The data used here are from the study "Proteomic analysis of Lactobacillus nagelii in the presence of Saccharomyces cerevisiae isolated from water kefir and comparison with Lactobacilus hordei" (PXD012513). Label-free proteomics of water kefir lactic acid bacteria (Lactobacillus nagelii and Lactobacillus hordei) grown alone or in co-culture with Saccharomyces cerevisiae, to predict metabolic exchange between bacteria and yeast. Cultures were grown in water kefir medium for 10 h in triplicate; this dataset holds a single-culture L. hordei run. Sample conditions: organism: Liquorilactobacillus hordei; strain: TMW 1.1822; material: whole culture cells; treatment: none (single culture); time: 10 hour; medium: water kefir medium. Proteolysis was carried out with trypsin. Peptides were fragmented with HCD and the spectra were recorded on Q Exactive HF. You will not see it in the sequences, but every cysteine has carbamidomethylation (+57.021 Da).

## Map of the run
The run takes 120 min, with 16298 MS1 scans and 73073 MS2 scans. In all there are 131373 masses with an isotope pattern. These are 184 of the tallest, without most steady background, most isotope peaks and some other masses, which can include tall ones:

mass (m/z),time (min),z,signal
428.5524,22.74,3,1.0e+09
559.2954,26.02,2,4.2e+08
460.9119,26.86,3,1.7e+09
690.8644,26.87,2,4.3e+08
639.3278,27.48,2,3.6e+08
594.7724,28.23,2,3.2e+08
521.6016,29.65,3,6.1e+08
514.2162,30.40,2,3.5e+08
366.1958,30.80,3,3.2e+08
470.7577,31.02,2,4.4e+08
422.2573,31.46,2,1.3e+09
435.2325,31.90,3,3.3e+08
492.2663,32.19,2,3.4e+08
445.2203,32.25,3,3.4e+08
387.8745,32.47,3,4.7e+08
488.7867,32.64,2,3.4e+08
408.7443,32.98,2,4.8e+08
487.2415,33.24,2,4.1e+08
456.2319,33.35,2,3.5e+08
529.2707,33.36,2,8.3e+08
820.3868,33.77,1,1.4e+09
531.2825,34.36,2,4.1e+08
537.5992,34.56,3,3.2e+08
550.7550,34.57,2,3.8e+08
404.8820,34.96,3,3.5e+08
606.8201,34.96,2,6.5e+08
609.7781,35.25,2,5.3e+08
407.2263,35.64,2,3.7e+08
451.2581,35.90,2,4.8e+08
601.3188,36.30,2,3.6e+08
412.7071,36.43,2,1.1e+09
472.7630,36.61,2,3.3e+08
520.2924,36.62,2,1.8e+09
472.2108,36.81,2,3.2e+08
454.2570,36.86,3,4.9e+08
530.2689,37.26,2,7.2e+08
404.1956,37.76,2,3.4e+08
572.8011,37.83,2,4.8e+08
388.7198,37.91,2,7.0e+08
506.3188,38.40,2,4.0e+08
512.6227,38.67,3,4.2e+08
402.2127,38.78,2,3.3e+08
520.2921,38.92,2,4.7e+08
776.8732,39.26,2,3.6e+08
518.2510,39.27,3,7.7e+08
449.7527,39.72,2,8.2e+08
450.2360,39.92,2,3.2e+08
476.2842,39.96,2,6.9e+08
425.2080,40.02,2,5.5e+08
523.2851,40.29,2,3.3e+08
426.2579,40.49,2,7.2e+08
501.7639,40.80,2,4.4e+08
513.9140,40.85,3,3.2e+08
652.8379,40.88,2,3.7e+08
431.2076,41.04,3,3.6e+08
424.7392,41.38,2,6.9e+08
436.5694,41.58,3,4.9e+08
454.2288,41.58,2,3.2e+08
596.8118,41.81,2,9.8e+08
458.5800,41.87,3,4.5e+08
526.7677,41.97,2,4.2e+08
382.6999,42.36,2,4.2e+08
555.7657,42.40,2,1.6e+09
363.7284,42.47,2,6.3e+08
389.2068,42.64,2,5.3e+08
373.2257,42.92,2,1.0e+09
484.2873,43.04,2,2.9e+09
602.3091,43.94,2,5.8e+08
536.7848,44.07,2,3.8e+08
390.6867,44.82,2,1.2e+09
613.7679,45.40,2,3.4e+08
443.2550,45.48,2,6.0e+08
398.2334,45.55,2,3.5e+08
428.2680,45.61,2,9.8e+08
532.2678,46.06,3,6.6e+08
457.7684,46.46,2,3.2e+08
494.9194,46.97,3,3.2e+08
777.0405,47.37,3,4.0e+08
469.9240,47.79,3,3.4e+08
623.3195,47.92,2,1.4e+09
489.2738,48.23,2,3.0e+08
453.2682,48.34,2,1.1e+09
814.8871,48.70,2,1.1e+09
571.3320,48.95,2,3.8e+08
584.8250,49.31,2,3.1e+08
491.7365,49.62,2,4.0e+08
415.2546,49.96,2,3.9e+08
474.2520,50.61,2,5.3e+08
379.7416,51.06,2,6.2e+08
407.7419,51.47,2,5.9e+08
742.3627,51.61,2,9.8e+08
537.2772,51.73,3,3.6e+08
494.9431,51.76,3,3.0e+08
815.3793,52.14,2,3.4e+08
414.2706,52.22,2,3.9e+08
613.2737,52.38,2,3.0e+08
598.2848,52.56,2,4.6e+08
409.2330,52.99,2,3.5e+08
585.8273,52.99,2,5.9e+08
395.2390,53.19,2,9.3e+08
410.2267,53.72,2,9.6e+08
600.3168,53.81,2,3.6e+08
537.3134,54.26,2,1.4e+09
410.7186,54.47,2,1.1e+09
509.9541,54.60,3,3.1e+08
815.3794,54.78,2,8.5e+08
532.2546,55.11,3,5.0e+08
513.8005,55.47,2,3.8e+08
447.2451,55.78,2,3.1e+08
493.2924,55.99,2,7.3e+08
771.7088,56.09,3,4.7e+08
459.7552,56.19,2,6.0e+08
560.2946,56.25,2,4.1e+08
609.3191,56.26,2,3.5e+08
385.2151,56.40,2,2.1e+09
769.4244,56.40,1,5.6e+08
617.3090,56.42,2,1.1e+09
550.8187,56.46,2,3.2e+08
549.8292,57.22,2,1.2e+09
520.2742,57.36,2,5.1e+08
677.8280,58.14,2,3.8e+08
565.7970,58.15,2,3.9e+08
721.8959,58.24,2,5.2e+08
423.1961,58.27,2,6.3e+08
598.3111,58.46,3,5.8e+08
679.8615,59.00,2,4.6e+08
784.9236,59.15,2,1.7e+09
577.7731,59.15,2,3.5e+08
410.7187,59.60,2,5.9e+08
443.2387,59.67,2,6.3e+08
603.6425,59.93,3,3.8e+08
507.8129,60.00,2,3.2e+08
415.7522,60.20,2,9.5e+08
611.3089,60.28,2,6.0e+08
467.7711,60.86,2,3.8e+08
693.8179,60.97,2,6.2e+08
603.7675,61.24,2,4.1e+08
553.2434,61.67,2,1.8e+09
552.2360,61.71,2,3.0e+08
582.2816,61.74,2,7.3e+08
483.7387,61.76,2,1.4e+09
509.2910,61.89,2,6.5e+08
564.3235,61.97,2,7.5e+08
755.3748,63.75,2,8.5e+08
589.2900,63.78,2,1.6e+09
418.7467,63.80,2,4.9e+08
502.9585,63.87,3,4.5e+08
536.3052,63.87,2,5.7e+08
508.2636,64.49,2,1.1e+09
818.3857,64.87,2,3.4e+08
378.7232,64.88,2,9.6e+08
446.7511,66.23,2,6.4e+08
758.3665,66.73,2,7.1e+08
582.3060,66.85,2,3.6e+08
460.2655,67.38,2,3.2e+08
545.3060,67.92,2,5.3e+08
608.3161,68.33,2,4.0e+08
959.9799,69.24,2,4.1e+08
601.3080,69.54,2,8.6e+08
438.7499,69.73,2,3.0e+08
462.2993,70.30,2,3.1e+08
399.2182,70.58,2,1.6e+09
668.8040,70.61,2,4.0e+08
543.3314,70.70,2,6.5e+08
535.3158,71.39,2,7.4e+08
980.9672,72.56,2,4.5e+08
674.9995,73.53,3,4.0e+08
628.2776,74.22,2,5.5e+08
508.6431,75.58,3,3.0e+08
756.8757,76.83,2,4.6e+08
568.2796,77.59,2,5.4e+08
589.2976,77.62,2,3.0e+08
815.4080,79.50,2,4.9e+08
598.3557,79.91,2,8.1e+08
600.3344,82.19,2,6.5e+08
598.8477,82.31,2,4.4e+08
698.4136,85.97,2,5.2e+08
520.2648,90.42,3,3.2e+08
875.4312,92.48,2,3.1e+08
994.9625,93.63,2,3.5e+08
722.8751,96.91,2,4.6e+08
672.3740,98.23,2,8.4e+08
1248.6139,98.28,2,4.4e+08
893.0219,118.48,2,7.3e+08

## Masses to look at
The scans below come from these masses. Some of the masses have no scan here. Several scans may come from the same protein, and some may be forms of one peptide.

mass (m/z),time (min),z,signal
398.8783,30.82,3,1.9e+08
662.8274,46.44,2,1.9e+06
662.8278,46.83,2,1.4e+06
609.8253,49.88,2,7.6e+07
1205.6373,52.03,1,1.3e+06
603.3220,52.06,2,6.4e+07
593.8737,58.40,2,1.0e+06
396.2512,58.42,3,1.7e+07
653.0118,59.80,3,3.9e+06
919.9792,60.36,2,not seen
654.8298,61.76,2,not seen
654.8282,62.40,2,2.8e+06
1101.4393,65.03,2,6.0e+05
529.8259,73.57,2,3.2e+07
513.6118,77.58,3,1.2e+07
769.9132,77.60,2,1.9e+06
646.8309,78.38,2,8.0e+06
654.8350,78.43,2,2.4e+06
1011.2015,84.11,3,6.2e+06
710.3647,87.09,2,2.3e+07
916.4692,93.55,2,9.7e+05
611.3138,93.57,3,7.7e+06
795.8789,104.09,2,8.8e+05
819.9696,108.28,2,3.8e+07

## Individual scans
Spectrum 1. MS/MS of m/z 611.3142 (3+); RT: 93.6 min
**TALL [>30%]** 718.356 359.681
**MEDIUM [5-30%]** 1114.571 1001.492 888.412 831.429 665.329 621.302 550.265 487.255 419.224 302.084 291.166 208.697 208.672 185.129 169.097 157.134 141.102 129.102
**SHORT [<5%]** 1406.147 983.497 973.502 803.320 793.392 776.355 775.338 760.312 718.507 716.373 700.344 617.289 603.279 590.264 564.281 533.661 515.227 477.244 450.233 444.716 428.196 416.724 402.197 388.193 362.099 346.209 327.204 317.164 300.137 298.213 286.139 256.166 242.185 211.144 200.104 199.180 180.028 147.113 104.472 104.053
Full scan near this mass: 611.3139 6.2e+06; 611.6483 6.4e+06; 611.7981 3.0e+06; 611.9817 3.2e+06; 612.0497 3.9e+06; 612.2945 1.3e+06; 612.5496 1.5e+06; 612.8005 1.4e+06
Possible identities:
1. IKDMDLDGLLPAMQSGK, almost certain, 99%
Peak assignments: 718.356 -> y7; 359.681 -> y7++; 1001.492 -> b9; 888.412 -> b8; 621.302 -> y6; 550.265 -> y5; 129.102 -> y1-H2O; 169.097 -> internal PA; 831.429 -> y8; 141.102 -> internal PA-CO; 291.166 -> y3; 419.224 -> y4; 1114.571 -> b10; 700.344 -> y7-H2O; 428.196 -> internal PAMQ; 603.279 -> b5; 286.139 -> internal LDG; 515.227 -> internal PAMQS; 402.197 -> y4-NH3; 147.113 -> y1; 983.497 -> b9-H2O; 716.373 -> b6; 973.502 -> a9; 444.716 -> b8++; 362.099 -> internal DMD; 242.185 -> b2; 300.137 -> internal PAM; 104.053 -> imm M; 211.144 -> internal LP

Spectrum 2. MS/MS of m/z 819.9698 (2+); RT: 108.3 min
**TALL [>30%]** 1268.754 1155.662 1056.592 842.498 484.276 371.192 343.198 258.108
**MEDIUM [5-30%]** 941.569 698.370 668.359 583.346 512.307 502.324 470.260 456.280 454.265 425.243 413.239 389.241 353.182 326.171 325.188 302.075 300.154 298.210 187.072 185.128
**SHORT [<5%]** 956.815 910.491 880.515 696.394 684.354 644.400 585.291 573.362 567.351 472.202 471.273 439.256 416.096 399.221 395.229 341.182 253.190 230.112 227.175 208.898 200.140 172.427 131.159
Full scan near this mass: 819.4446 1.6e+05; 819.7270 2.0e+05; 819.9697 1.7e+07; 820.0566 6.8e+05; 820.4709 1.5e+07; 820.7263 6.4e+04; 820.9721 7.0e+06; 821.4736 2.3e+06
Possible identities:
1. ADALLVDVPTAALLEK, almost certain, 99%
Peak assignments: 258.108 -> b3; 842.498 -> y8; 1056.592 -> y10; 371.192 -> b4; 1155.662 -> y11; 484.276 -> b5; 1268.754 -> y12; 343.198 -> a4; 300.154 -> internal DAL; 941.569 -> y9; 456.280 -> a5; 413.239 -> y8-NH3++; 187.072 -> b2; 298.210 -> internal ALL; 583.346 -> b6; 698.370 -> b7; 454.265 -> internal PTAAL; 389.241 -> y3; 185.128 -> internal AL; 353.182 -> b4-H2O; 502.324 -> y4; 567.351 -> internal PTAALL; 341.182 -> internal PTAA; 644.400 -> y6; 230.112 -> a3; 227.175 -> internal LL; 573.362 -> y5

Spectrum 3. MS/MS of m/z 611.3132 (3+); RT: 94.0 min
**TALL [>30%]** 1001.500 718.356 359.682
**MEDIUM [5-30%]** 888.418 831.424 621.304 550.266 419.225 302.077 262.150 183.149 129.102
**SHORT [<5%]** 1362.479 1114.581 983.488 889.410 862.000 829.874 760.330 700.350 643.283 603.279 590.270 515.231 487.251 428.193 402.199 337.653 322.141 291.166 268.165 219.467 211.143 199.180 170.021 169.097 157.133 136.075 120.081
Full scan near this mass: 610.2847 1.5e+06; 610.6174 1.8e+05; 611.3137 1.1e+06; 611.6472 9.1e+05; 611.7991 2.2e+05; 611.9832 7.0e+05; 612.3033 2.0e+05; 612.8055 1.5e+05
Same precursor as scan 1 and at about the same time. Shared peaks include that scan's b9, b10, y3, y4, y5, y6, y7 and y7++.
Possible identities:
1. IKDMDLDGLLPAMQSGK, almost certain, 99%
Peak assignments: 718.356 -> y7; 359.682 -> y7++; 1001.500 -> b9; 888.418 -> b8; 550.266 -> y5; 621.304 -> y6; 419.225 -> y4; 129.102 -> y1-H2O; 183.149 -> internal LP-CO; 169.097 -> internal PA; 1114.581 -> b10; 983.488 -> b9-H2O; 291.166 -> y3; 402.199 -> y4-NH3; 603.279 -> b5; 211.143 -> internal LP; 700.350 -> y7-H2O; 515.231 -> internal PAMQS

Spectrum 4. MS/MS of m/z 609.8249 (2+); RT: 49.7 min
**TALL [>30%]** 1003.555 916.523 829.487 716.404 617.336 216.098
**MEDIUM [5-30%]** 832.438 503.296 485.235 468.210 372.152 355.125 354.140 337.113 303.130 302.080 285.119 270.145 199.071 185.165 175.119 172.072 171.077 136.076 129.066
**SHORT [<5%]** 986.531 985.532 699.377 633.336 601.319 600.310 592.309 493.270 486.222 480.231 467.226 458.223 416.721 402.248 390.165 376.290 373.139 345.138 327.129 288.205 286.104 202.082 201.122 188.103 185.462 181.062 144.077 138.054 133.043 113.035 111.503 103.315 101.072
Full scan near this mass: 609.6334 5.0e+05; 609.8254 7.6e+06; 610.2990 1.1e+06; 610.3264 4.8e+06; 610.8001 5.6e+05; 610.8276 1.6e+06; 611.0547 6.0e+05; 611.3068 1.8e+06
Possible identities:
1. TNSSLVNTNIR, almost certain, 99%
Peak assignments: 716.404 -> y6; 617.336 -> y5; 1003.555 -> y9; 216.098 -> b2; 916.523 -> y8; 829.487 -> y7; 303.130 -> b3; 175.119 -> y1; 372.152 -> b4-H2O; 285.119 -> b3-H2O; 485.235 -> b5-H2O; 503.296 -> y4; 199.071 -> b2-NH3; 286.104 -> b3-NH3; 402.248 -> y3; 202.082 -> internal NS; 601.319 -> precursor-NH3++; 373.139 -> b4-NH3; 390.165 -> b4; 188.103 -> a2; 486.222 -> b5-NH3; 600.310 -> y5-NH3; 986.531 -> y9-NH3; 288.205 -> y2; 985.532 -> y9-H2O; 493.270 -> y9-H2O++; 201.122 -> internal SL; 699.377 -> y6-NH3

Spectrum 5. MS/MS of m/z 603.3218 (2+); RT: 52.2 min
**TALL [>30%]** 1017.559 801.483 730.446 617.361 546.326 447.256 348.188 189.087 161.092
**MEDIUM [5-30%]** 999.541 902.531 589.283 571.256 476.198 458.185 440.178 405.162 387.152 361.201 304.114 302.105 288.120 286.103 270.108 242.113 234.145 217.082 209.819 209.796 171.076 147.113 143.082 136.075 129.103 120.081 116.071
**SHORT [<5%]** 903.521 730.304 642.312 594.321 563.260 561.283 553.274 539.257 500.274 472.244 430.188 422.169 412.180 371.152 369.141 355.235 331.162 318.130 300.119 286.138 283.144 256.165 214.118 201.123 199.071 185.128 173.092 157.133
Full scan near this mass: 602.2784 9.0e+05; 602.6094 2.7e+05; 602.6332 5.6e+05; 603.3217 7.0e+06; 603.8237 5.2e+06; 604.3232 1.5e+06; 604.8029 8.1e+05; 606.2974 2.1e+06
Possible identities:
1. STDTALAVVNSK, almost certain, 99%
Peak assignments: 617.361 -> y6; 730.446 -> y7; 447.256 -> y4; 801.483 -> y8; 189.087 -> b2; 1017.559 -> y10; 348.188 -> y3; 546.326 -> y5; 161.092 -> a2; 286.103 -> b3-H2O; 458.185 -> b5-H2O; 902.531 -> y9; 171.076 -> b2-H2O; 405.162 -> b4; 217.082 -> internal TD; 304.114 -> b3; 476.198 -> b5; 387.152 -> b4-H2O; 270.108 -> internal DTA-H2O; 234.145 -> y2; 288.120 -> internal DTA; 147.113 -> y1; 129.103 -> y1-H2O; 589.283 -> b6; 999.541 -> y10-H2O; 173.092 -> internal TA; 199.071 -> internal TD-H2O; 300.119 -> internal TDT-H2O; 318.130 -> internal TDT; 185.128 -> internal AL; 331.162 -> y3-NH3; 355.235 -> internal ALAV; 214.118 -> internal VN; 594.321 -> precursor-H2O++; 642.312 -> b7-H2O; 500.274 -> y10-H2O++; 256.165 -> internal ALA; 157.133 -> internal AL-CO

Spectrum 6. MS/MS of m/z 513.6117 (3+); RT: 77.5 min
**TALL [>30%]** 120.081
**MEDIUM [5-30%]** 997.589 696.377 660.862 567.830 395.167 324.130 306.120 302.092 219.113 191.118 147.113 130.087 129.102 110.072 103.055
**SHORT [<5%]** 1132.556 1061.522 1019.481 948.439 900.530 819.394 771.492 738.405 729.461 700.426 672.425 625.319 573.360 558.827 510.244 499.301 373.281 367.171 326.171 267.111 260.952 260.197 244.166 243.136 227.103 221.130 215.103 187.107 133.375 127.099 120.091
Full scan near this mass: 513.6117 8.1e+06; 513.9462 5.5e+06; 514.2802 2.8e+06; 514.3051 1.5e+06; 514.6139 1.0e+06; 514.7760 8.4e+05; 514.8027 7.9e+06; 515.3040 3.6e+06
Possible identities:
1. FAGEHPEVVAELIK, almost certain, 99%
Peak assignments: 120.081 -> imm F; 191.118 -> a2; 997.589 -> y9; 696.377 -> y13++; 660.862 -> y12++; 110.072 -> imm H; 324.130 -> internal GEH; 147.113 -> y1; 395.167 -> internal AGEH; 219.113 -> b2; 129.102 -> y1-H2O; 567.830 -> y10++; 306.120 -> internal GEH-H2O; 130.087 -> y1-NH3; 260.197 -> y2; 227.103 -> internal PE; 573.360 -> y5; 326.171 -> internal PEV; 373.281 -> y3; 900.530 -> y8; 672.425 -> y6; 558.827 -> y10-H2O++; 625.319 -> internal PEVVAE; 499.301 -> y9++; 771.492 -> y7; 510.244 -> b10-H2O++; 243.136 -> internal EL

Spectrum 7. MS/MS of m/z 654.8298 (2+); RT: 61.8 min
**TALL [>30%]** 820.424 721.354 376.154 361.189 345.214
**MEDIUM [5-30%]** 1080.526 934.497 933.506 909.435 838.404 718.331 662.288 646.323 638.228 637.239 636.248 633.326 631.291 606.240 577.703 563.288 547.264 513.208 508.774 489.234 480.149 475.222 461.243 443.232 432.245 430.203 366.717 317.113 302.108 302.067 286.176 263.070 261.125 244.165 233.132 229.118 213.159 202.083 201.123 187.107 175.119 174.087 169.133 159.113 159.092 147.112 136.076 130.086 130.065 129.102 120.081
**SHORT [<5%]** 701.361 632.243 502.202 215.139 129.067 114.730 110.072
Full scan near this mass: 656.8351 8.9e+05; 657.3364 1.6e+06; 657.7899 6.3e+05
Possible identities:
1. IDM[+15.9949]IVSAMSPTK, almost certain, 99%
Peak assignments: 721.354 -> y7; 820.424 -> y8; 376.154 -> b3; 345.214 -> y3; 933.506 -> y9; 263.070 -> internal DM[+15.9949]; 233.132 -> internal M[+15.9949]I-CO; 147.112 -> y1; 129.102 -> y1-H2O; 489.234 -> b4; 432.245 -> y4; 261.125 -> internal M[+15.9949]I; 475.222 -> internal DM[+15.9949]IV; 229.118 -> b2; 201.123 -> a2; 461.243 -> a4; 187.107 -> internal VS; 646.323 -> precursor-NH3++; 213.159 -> internal IV; 159.113 -> internal VS-CO; 130.086 -> y1-NH3; 563.288 -> y5

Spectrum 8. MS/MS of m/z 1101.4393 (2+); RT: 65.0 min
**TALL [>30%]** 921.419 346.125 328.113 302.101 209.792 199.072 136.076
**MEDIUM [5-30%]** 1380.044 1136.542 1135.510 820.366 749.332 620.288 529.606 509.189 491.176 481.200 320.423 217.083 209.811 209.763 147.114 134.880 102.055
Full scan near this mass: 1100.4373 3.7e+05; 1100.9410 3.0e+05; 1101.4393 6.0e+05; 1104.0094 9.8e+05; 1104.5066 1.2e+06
Possible identities:
1. DTEYYDDYDVTAEEESQK via the M+2 peak, almost certain, 99%
Peak assignments: 346.125 -> b3; 328.113 -> b3-H2O; 921.419 -> y8; 199.072 -> b2-H2O; 136.076 -> imm Y; 509.189 -> b4; 820.366 -> y7; 1135.510 -> y10; 491.176 -> b4-H2O; 217.083 -> b2; 749.332 -> y6; 620.288 -> y5; 147.114 -> y1; 102.055 -> imm E

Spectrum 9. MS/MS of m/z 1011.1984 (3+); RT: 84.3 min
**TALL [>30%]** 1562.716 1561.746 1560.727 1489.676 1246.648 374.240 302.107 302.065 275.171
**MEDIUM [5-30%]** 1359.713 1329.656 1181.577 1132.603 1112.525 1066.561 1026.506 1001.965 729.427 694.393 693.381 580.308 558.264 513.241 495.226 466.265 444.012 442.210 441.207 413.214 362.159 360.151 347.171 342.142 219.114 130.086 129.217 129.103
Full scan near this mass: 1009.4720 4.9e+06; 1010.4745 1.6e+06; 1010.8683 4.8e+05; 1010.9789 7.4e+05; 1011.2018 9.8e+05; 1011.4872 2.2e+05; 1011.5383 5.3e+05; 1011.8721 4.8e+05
Possible identities:
1. KFNANPDLLNSSTVAVINSSTQQQVVQK via the M+1 peak, about even, 45%
2. KFNANPDLLN[+0.9840]SSTVAVINSSTQQQVVQK, less likely, 10%
Either deamidation, or the instrument picked a heavier isotope.
Peak assignments (best match): 374.240 -> y3; 1246.648 -> y11; 275.171 -> y2; 1132.603 -> y10; 1359.713 -> y12; 129.103 -> y1-H2O; 558.264 -> b5-NH3; 729.427 -> y6; 130.086 -> y1-NH3

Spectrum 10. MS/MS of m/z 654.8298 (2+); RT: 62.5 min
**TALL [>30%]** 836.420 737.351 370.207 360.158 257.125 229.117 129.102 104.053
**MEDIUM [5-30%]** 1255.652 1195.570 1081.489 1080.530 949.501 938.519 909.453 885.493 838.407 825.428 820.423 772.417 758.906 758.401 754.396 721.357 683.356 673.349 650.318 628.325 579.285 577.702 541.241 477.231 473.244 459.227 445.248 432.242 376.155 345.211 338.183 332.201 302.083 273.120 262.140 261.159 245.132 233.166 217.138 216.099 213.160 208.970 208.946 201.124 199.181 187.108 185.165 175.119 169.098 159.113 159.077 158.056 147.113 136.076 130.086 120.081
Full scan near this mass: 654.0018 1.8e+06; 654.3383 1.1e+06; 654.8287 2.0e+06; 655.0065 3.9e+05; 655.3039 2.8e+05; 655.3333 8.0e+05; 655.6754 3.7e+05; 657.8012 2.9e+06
Same precursor as scan 7. A modification may sit on another residue here, which would move the fragments between the two sites. Shared peaks include that scan's b2, y1, y3 and y4.
Possible identities:
1. IDMIVSAM[+15.9949]SPTK, almost certain, 99%
Peak assignments: 836.420 -> y8; 360.158 -> b3; 737.351 -> y7; 229.117 -> b2; 104.053 -> imm M; 129.102 -> y1-H2O; 772.417 -> y8-CH4SO; 949.501 -> y9; 217.138 -> internal MI-CO; 345.211 -> y3; 673.349 -> y7-CH4SO; 201.124 -> a2; 213.160 -> internal IV; 445.248 -> a4; 650.318 -> y6; 432.242 -> y4; 459.227 -> internal DMIV; 245.132 -> internal MI; 473.244 -> b4; 147.113 -> y1; 159.077 -> internal SA; 1080.530 -> y10; 169.098 -> internal VS-H2O; 579.285 -> y5; 130.086 -> y1-NH3; 187.108 -> internal VS; 1195.570 -> y11; 159.113 -> internal VS-CO; 185.165 -> internal IV-CO

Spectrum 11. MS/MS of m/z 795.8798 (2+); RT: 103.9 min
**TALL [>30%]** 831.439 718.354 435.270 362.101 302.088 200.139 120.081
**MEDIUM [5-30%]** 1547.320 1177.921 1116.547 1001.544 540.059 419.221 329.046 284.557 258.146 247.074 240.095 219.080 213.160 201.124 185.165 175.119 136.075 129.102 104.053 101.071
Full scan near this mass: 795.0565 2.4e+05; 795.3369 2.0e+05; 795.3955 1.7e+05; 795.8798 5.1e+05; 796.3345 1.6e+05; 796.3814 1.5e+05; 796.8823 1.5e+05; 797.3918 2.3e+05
Relative to scan 3, the neutral mass is about 241.17 Da lighter. Recurring here: that scan's y4 and y7. Moved by the same mass: that scan's b5 to 362.101 (b3 here).
Possible identities:
1. DMDLDGLLPAMQSGK, highly likely, 90%
Peak assignments: 718.354 -> y7; 362.101 -> b3; 831.439 -> y8; 219.080 -> a2; 129.102 -> y1-H2O; 1001.544 -> y10; 419.221 -> y4; 101.071 -> imm Q; 247.074 -> b2; 104.053 -> imm M

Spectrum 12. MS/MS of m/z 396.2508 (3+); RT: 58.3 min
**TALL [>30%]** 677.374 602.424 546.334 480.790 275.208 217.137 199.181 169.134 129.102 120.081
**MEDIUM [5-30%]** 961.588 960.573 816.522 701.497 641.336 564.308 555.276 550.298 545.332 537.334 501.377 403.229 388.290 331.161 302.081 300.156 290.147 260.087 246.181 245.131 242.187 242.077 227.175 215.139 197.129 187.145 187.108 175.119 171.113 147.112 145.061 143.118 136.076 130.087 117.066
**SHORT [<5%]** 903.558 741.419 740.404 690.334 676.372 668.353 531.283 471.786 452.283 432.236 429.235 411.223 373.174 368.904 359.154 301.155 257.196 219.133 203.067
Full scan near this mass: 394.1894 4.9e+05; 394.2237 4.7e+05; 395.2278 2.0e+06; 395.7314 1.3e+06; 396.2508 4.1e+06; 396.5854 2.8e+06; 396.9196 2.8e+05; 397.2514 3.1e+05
Possible identities:
1. IIGSDVTLIKK, almost certain, 99%
Peak assignments: 199.181 -> a2; 602.424 -> y5; 129.102 -> y1-H2O; 275.208 -> y2; 480.790 -> y9++; 242.077 -> internal GSD-H2O; 147.112 -> y1; 260.087 -> internal GSD; 388.290 -> y3; 501.377 -> y4; 227.175 -> b2; 960.573 -> y9; 816.522 -> y7; 701.497 -> y6; 130.087 -> y1-NH3; 537.334 -> y10++; 359.154 -> internal GSDV; 429.235 -> internal DVTL; 903.558 -> y8; 452.283 -> y8++; 257.196 -> y2-H2O; 373.174 -> internal IGSD; 668.353 -> b7-H2O; 471.786 -> y9-H2O++

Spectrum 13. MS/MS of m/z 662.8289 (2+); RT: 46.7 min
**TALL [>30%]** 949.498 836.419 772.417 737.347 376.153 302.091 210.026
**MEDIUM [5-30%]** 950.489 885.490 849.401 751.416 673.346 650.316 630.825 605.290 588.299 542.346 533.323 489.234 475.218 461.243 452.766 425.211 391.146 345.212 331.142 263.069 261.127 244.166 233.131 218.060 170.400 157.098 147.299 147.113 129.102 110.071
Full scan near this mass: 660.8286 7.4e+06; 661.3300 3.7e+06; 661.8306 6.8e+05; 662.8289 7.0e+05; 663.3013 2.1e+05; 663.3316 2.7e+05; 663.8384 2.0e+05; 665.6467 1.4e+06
Relative to scan 7, this peptide measures about 16.00 Da heavier. Shared peaks include scan 7's b3, b4, y1 and y3. Moved by the same mass: scan 7's y7 to 737.347, y8 to 836.419, y9 to 949.498.
Possible identities:
1. IDM[+15.9949]IVSAM[+15.9949]SPTK, almost certain, 99%
Peak assignments: 376.153 -> b3; 836.419 -> y8; 737.347 -> y7; 772.417 -> y8-CH4SO; 949.498 -> y9; 263.069 -> internal DM[+15.9949]; 261.127 -> internal M[+15.9949]I; 233.131 -> internal M[+15.9949]I-CO; 129.102 -> y1-H2O; 475.218 -> internal DM[+15.9949]IV; 489.234 -> b4; 461.243 -> a4; 673.346 -> y7-CH4SO; 345.212 -> y3; 650.316 -> y6; 630.825 -> precursor-CH4SO++; 588.299 -> b5; 147.113 -> y1

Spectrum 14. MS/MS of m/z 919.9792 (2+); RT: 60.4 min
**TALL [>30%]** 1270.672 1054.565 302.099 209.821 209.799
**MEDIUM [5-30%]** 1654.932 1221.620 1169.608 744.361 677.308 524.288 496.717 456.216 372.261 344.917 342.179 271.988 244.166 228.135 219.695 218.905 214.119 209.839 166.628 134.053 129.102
Possible identities:
1. LNNNLTDPVEEEVKPK, almost certain, 99%
Peak assignments: 1054.565 -> y9; 1270.672 -> y11; 244.166 -> y2; 456.216 -> b4; 1169.608 -> y10; 372.261 -> y3; 228.135 -> b2; 129.102 -> y1-H2O; 342.179 -> b3

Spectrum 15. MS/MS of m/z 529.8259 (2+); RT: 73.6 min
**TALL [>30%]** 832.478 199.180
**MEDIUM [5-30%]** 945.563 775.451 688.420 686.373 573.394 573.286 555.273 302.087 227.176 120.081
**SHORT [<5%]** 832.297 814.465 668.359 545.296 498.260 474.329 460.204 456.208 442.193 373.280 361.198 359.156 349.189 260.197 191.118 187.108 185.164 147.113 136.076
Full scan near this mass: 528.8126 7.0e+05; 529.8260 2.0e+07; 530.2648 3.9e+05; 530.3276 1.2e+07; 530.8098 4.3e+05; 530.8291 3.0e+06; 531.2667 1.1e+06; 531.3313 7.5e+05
Against scan 12, this peptide measures about 128.09 Da lighter. The peaks in common include that scan's b2 and y1. Shifted by that mass: that scan's y3 to 260.197 (y2 here), y4 to 373.280 (y3 here), y5 to 474.329 (y4 here), y6 to 573.394 (y5 here), y7 to 688.420 (y6 here).
Possible identities:
1. IIGSDVTLIK, almost certain, 99%
Peak assignments: 199.180 -> a2; 832.478 -> y8; 227.176 -> b2; 945.563 -> y9; 686.373 -> b7; 775.451 -> y7; 573.394 -> y5; 688.420 -> y6; 373.280 -> y3; 668.359 -> b7-H2O; 474.329 -> y4; 260.197 -> y2; 147.113 -> y1; 814.465 -> y8-H2O; 359.156 -> internal GSDV

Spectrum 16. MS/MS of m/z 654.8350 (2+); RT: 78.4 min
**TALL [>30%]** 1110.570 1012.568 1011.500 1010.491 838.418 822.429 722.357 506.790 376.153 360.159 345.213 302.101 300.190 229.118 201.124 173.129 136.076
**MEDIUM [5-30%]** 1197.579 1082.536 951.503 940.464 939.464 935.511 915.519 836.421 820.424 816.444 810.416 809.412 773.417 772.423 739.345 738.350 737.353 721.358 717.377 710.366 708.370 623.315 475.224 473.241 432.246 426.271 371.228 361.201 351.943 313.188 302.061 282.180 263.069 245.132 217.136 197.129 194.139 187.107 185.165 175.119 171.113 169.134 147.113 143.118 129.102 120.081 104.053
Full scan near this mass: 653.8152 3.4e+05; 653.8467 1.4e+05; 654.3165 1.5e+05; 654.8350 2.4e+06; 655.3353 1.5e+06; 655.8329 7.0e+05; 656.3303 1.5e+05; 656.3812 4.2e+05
The same precursor as scan 7, but 17 min later. A modification may sit on another residue here, which would move the fragments between the two sites. Shared peaks include that scan's b2, y1, y3 and y4.
Possible identities:
1. IDMIVSAM[+15.9949]SPTK, more likely than not, 80%
2. IDM[+15.9949]IVSAMSPTK, less likely, 10%
Too few site-determining ions to place the modification firmly.
Peak assignments (best match): 201.124 -> a2; 360.159 -> b3; 229.118 -> b2; 345.213 -> y3; 836.421 -> y8; 104.053 -> imm M; 129.102 -> y1-H2O; 432.246 -> y4; 772.423 -> y8-CH4SO; 147.113 -> y1; 737.353 -> y7; 473.241 -> b4
Probably mixed in: SIVAETGESFLR [z=2] - 175.119 -> y1; 300.190 -> b3; 371.228 -> b4; 708.370 -> y6; 809.412 -> y7

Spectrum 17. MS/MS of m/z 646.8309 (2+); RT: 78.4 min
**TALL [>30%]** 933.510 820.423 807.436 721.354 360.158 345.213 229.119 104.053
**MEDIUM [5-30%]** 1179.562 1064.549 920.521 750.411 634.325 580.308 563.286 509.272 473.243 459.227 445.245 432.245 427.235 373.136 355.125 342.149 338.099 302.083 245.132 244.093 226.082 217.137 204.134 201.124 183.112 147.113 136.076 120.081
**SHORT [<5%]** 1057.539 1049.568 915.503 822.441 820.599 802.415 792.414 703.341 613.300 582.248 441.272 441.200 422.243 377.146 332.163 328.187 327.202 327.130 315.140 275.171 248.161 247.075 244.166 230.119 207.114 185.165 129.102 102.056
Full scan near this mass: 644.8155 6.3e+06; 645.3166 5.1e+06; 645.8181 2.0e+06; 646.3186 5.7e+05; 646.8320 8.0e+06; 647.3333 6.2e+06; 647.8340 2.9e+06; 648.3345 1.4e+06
Against scan 7, this peptide measures about 16.00 Da lighter. The peaks in common include that scan's b2, y1, y3, y4, y5, y7, y8 and y9. Shifted by that mass: that scan's b3 to 360.158, b4 to 473.243.
Possible identities:
1. IDMIVSAMSPTK, almost certain, 99%
Peak assignments: 820.423 -> y8; 360.158 -> b3; 721.354 -> y7; 229.119 -> b2; 345.213 -> y3; 104.053 -> imm M; 933.510 -> y9; 432.245 -> y4; 1064.549 -> y10; 217.137 -> internal MI-CO; 201.124 -> a2; 634.325 -> y6; 563.286 -> y5; 445.245 -> a4; 473.243 -> b4; 245.132 -> internal MI; 459.227 -> internal DMIV; 147.113 -> y1; 342.149 -> b3-H2O; 247.075 -> internal DM; 703.341 -> y7-H2O; 129.102 -> y1-H2O; 328.187 -> y3-NH3; 332.163 -> a3; 327.202 -> y3-H2O; 802.415 -> y8-H2O; 915.503 -> y9-H2O; 248.161 -> y2; 377.146 -> internal SAMS
Probably mixed in: ENELGGIASFAGK [z=2] - 204.134 -> y2; 244.093 -> b2; 275.171 -> y3; 373.136 -> b3; 422.243 -> y4; 509.272 -> y5; 580.308 -> y6; 750.411 -> y8; 807.436 -> y9; 920.521 -> y10; 1049.568 -> y11

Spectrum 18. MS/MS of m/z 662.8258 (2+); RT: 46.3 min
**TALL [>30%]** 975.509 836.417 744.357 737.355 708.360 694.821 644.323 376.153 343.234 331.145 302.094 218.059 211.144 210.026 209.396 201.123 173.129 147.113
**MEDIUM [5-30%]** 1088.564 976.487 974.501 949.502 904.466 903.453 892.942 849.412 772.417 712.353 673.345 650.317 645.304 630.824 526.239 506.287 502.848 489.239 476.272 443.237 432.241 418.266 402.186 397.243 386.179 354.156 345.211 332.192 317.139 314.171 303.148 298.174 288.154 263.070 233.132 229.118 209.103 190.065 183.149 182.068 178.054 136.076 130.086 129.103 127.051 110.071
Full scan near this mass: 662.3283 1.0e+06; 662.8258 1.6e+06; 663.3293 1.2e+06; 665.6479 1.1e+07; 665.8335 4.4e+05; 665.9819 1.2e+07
Same precursor as scan 13 and at about the same time. Shared peaks include scan 13's b3, b4, y1, y3, y6, y7, y8 and y9.
Possible identities:
1. IDM[+15.9949]IVSAM[+15.9949]SPTK, almost certain, 99%
Peak assignments: 836.417 -> y8; 376.153 -> b3; 737.355 -> y7; 147.113 -> y1; 201.123 -> a2; 949.502 -> y9; 129.103 -> y1-H2O; 630.824 -> precursor-CH4SO++; 432.241 -> y4; 229.118 -> b2; 130.086 -> y1-NH3; 650.317 -> y6; 772.417 -> y8-CH4SO; 489.239 -> b4; 345.211 -> y3

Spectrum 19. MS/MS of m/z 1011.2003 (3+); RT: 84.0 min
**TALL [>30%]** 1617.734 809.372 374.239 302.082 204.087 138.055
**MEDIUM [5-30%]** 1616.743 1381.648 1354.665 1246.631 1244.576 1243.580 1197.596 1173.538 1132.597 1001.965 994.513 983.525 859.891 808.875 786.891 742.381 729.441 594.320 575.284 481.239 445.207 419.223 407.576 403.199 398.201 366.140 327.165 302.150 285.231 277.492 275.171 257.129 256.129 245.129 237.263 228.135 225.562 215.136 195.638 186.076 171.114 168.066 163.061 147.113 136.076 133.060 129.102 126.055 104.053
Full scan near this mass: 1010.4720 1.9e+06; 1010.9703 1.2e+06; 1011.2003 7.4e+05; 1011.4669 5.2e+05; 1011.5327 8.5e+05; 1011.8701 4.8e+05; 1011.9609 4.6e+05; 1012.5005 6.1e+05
Possible identities:
1. KFNANPDLLNSSTVAVINSSTQQQVVQK via the M+1 peak, highly likely, 85%
Peak assignments: 374.239 -> y3; 1197.596 -> b11-NH3; 1246.631 -> y11; 129.102 -> y1-H2O; 1132.597 -> y10; 742.381 -> b14-H2O++; 275.171 -> y2; 147.113 -> y1; 575.284 -> b5; 786.891 -> b15++

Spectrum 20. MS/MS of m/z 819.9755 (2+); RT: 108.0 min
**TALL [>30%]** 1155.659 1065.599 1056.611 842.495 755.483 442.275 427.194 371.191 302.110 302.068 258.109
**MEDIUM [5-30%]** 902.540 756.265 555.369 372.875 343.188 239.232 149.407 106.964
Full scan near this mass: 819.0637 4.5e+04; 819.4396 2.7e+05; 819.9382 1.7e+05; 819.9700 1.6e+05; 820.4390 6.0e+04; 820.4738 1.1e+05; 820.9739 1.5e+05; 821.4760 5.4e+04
The same precursor as scan 2 and at about the same time. Shared peaks include that scan's b3, b4, y8 and y11.
Possible identities:
1. ADALLVDVPTAALLEK, highly likely, 90%
Peak assignments: 258.109 -> b3; 842.495 -> y8; 371.191 -> b4; 1155.659 -> y11

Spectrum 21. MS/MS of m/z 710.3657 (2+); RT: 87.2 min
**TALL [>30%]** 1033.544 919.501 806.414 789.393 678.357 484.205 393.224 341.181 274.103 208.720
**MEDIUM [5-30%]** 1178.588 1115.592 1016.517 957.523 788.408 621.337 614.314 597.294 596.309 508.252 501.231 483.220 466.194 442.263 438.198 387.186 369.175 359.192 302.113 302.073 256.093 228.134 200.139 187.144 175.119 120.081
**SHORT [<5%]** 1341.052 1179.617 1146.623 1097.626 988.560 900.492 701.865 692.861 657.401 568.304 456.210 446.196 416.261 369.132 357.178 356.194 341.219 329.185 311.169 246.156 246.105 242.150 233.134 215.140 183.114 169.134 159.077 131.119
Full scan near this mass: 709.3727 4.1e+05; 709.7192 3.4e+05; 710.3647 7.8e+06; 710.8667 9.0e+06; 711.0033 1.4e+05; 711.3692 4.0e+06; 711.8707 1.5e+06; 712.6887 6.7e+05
Possible identities:
1. GDTINIQGIDFAR, almost certain, 99%
Peak assignments: 1033.544 -> y9; 806.414 -> y7; 678.357 -> y6; 274.103 -> b3; 919.501 -> y8; 484.205 -> b5-NH3; 789.393 -> y7-NH3; 393.224 -> y3; 508.252 -> y4; 256.093 -> b3-H2O; 120.081 -> imm F; 369.175 -> b4-H2O; 228.134 -> internal IN; 187.144 -> internal TI-CO; 175.119 -> y1; 614.314 -> b6; 200.139 -> internal IN-CO; 483.220 -> b5-H2O; 1016.517 -> y9-NH3; 501.231 -> b5; 788.408 -> y7-H2O; 359.192 -> a4; 387.186 -> b4; 596.309 -> b6-H2O; 442.263 -> internal TINI; 621.337 -> y5; 597.294 -> b6-NH3; 1146.623 -> y10; 246.156 -> y2; 242.150 -> internal IQ; 311.169 -> internal TIN-H2O; 329.185 -> internal TIN; 356.194 -> internal NIQ; 215.140 -> internal TI; 341.219 -> internal INI; 246.105 -> a3

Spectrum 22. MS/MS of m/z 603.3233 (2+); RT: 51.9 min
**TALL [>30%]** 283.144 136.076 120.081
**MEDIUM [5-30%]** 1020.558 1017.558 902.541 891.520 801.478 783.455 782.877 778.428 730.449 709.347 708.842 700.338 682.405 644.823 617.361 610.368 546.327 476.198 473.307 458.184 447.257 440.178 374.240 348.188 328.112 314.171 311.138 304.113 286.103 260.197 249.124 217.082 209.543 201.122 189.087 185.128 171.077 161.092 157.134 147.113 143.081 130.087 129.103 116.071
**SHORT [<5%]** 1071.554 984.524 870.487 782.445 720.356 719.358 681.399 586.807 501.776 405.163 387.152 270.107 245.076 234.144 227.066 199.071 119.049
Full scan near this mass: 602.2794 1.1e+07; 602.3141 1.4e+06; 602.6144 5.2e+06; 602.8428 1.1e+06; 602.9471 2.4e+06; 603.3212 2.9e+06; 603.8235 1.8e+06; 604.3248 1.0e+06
Same precursor as scan 5 and at about the same time. The peaks in common include scan 5's y3, y4, y5, y6, y7, y8, y9 and y10.
Possible identities:
1. STDTALAVVNSK, almost certain, 99%
Peak assignments: 617.361 -> y6; 730.449 -> y7; 189.087 -> b2; 447.257 -> y4; 147.113 -> y1; 546.327 -> y5; 348.188 -> y3; 129.103 -> y1-H2O; 161.092 -> a2; 801.478 -> y8; 1017.558 -> y10; 286.103 -> b3-H2O; 902.541 -> y9; 171.077 -> b2-H2O; 458.184 -> b5-H2O; 130.087 -> y1-NH3; 476.198 -> b5; 304.113 -> b3; 387.152 -> b4-H2O; 405.163 -> b4; 234.144 -> y2
Probably mixed in: ALELDSSITKK [z=2] - 185.128 -> b2; 314.171 -> b3; 778.428 -> y7; 891.520 -> y8; 1020.558 -> y9

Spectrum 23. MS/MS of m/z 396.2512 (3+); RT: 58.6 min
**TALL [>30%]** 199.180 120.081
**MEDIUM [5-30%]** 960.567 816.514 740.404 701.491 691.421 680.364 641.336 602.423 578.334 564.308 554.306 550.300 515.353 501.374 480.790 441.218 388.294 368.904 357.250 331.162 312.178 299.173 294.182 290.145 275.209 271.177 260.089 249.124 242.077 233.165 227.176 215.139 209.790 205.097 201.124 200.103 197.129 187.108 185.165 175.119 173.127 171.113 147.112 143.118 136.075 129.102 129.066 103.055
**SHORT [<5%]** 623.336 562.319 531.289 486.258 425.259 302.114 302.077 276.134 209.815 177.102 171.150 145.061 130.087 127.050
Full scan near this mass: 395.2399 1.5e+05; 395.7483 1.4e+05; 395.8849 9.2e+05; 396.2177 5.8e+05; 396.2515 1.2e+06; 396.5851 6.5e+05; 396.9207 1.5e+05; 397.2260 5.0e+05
The same precursor as scan 12 and at about the same time. Recurring here: scan 12's y2, y3, y4, y5, y6, y7, y9 and y9++.
Possible identities:
1. IIGSDVTLIKK, almost certain, 99%
Peak assignments: 199.180 -> a2; 602.423 -> y5; 129.102 -> y1-H2O; 480.790 -> y9++; 147.112 -> y1; 275.209 -> y2; 242.077 -> internal GSD-H2O; 227.176 -> b2; 260.089 -> internal GSD; 501.374 -> y4; 816.514 -> y7; 701.491 -> y6; 388.294 -> y3; 960.567 -> y9; 130.087 -> y1-NH3; 486.258 -> b5

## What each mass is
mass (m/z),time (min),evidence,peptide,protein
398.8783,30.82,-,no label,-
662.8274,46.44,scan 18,IDM[+15.9949]IVSAM[+15.9949]SPTK,Amino acid ABC transporter substrate-binding protein (A0A3Q8CZK2)
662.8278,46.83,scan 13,IDM[+15.9949]IVSAM[+15.9949]SPTK,Amino acid ABC transporter substrate-binding protein (A0A3Q8CZK2)
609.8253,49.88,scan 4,TNSSLVNTNIR,Amino acid ABC transporter substrate-binding protein (A0A3Q8CZK2)
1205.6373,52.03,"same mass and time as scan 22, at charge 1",STDTALAVVNSK,Amino acid ABC transporter substrate-binding protein (A0A3Q8CZK2)
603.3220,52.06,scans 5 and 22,STDTALAVVNSK,Amino acid ABC transporter substrate-binding protein (A0A3Q8CZK2)
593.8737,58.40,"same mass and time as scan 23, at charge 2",IIGSDVTLIKK,Amino acid ABC transporter substrate-binding protein (A0A3Q8CZK2)
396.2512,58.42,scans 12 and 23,IIGSDVTLIKK,Amino acid ABC transporter substrate-binding protein (A0A3Q8CZK2)
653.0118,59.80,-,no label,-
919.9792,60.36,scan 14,LNNNLTDPVEEEVKPK,Flagellar M-ring protein (A0A3S6QS35)
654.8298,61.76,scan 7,IDM[+15.9949]IVSAMSPTK,Amino acid ABC transporter substrate-binding protein (A0A3Q8CZK2)
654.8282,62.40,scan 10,IDMIVSAM[+15.9949]SPTK,Amino acid ABC transporter substrate-binding protein (A0A3Q8CZK2)
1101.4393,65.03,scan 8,DTEYYDDYDVTAEEESQK via the M+2 peak,Flagellar M-ring protein (A0A3S6QS35)
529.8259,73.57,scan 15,IIGSDVTLIK,Amino acid ABC transporter substrate-binding protein (A0A3Q8CZK2)
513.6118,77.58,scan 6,FAGEHPEVVAELIK,Flagellar M-ring protein (A0A3S6QS35)
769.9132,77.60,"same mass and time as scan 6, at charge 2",FAGEHPEVVAELIK,Flagellar M-ring protein (A0A3S6QS35)
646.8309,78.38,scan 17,IDMIVSAMSPTK,Amino acid ABC transporter substrate-binding protein (A0A3Q8CZK2)
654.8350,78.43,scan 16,IDMIVSAM[+15.9949]SPTK (site uncertain),Amino acid ABC transporter substrate-binding protein (A0A3Q8CZK2)
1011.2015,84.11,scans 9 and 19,KFNANPDLLNSSTVAVINSSTQQQVVQK via the M+1 peak,Amino acid ABC transporter substrate-binding protein (A0A3Q8CZK2)
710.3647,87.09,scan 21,GDTINIQGIDFAR,Flagellar M-ring protein (A0A3S6QS35)
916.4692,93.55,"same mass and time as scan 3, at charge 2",IKDMDLDGLLPAMQSGK,Amino acid ABC transporter substrate-binding protein (A0A3Q8CZK2)
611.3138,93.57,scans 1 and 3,IKDMDLDGLLPAMQSGK,Amino acid ABC transporter substrate-binding protein (A0A3Q8CZK2)
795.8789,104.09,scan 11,DMDLDGLLPAMQSGK,Amino acid ABC transporter substrate-binding protein (A0A3Q8CZK2)
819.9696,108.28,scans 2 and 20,ADALLVDVPTAALLEK,Amino acid ABC transporter substrate-binding protein (A0A3Q8CZK2)

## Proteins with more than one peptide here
- Scans 1, 2, 3, 4, 5, 7, 10, 11, 12, 13, 15, 16, 17, 18, 19, 20, 22 and 23: 9 peptides of Amino acid ABC transporter substrate-binding protein (BSQ49_12135, A0A3Q8CZK2, Liquorilactobacillus hordei). These scans cover residues 67-77, 88-116, 144-171 and 184-222 of its 272 residues. Scan 9 may belong here too.
- Scans 6, 8, 14 and 21: 4 peptides of Flagellar M-ring protein (BSQ49_11015, A0A3S6QS35, Liquorilactobacillus hordei). These scans cover residues 383-395, 443-476 and 495-508 of its 514 residues.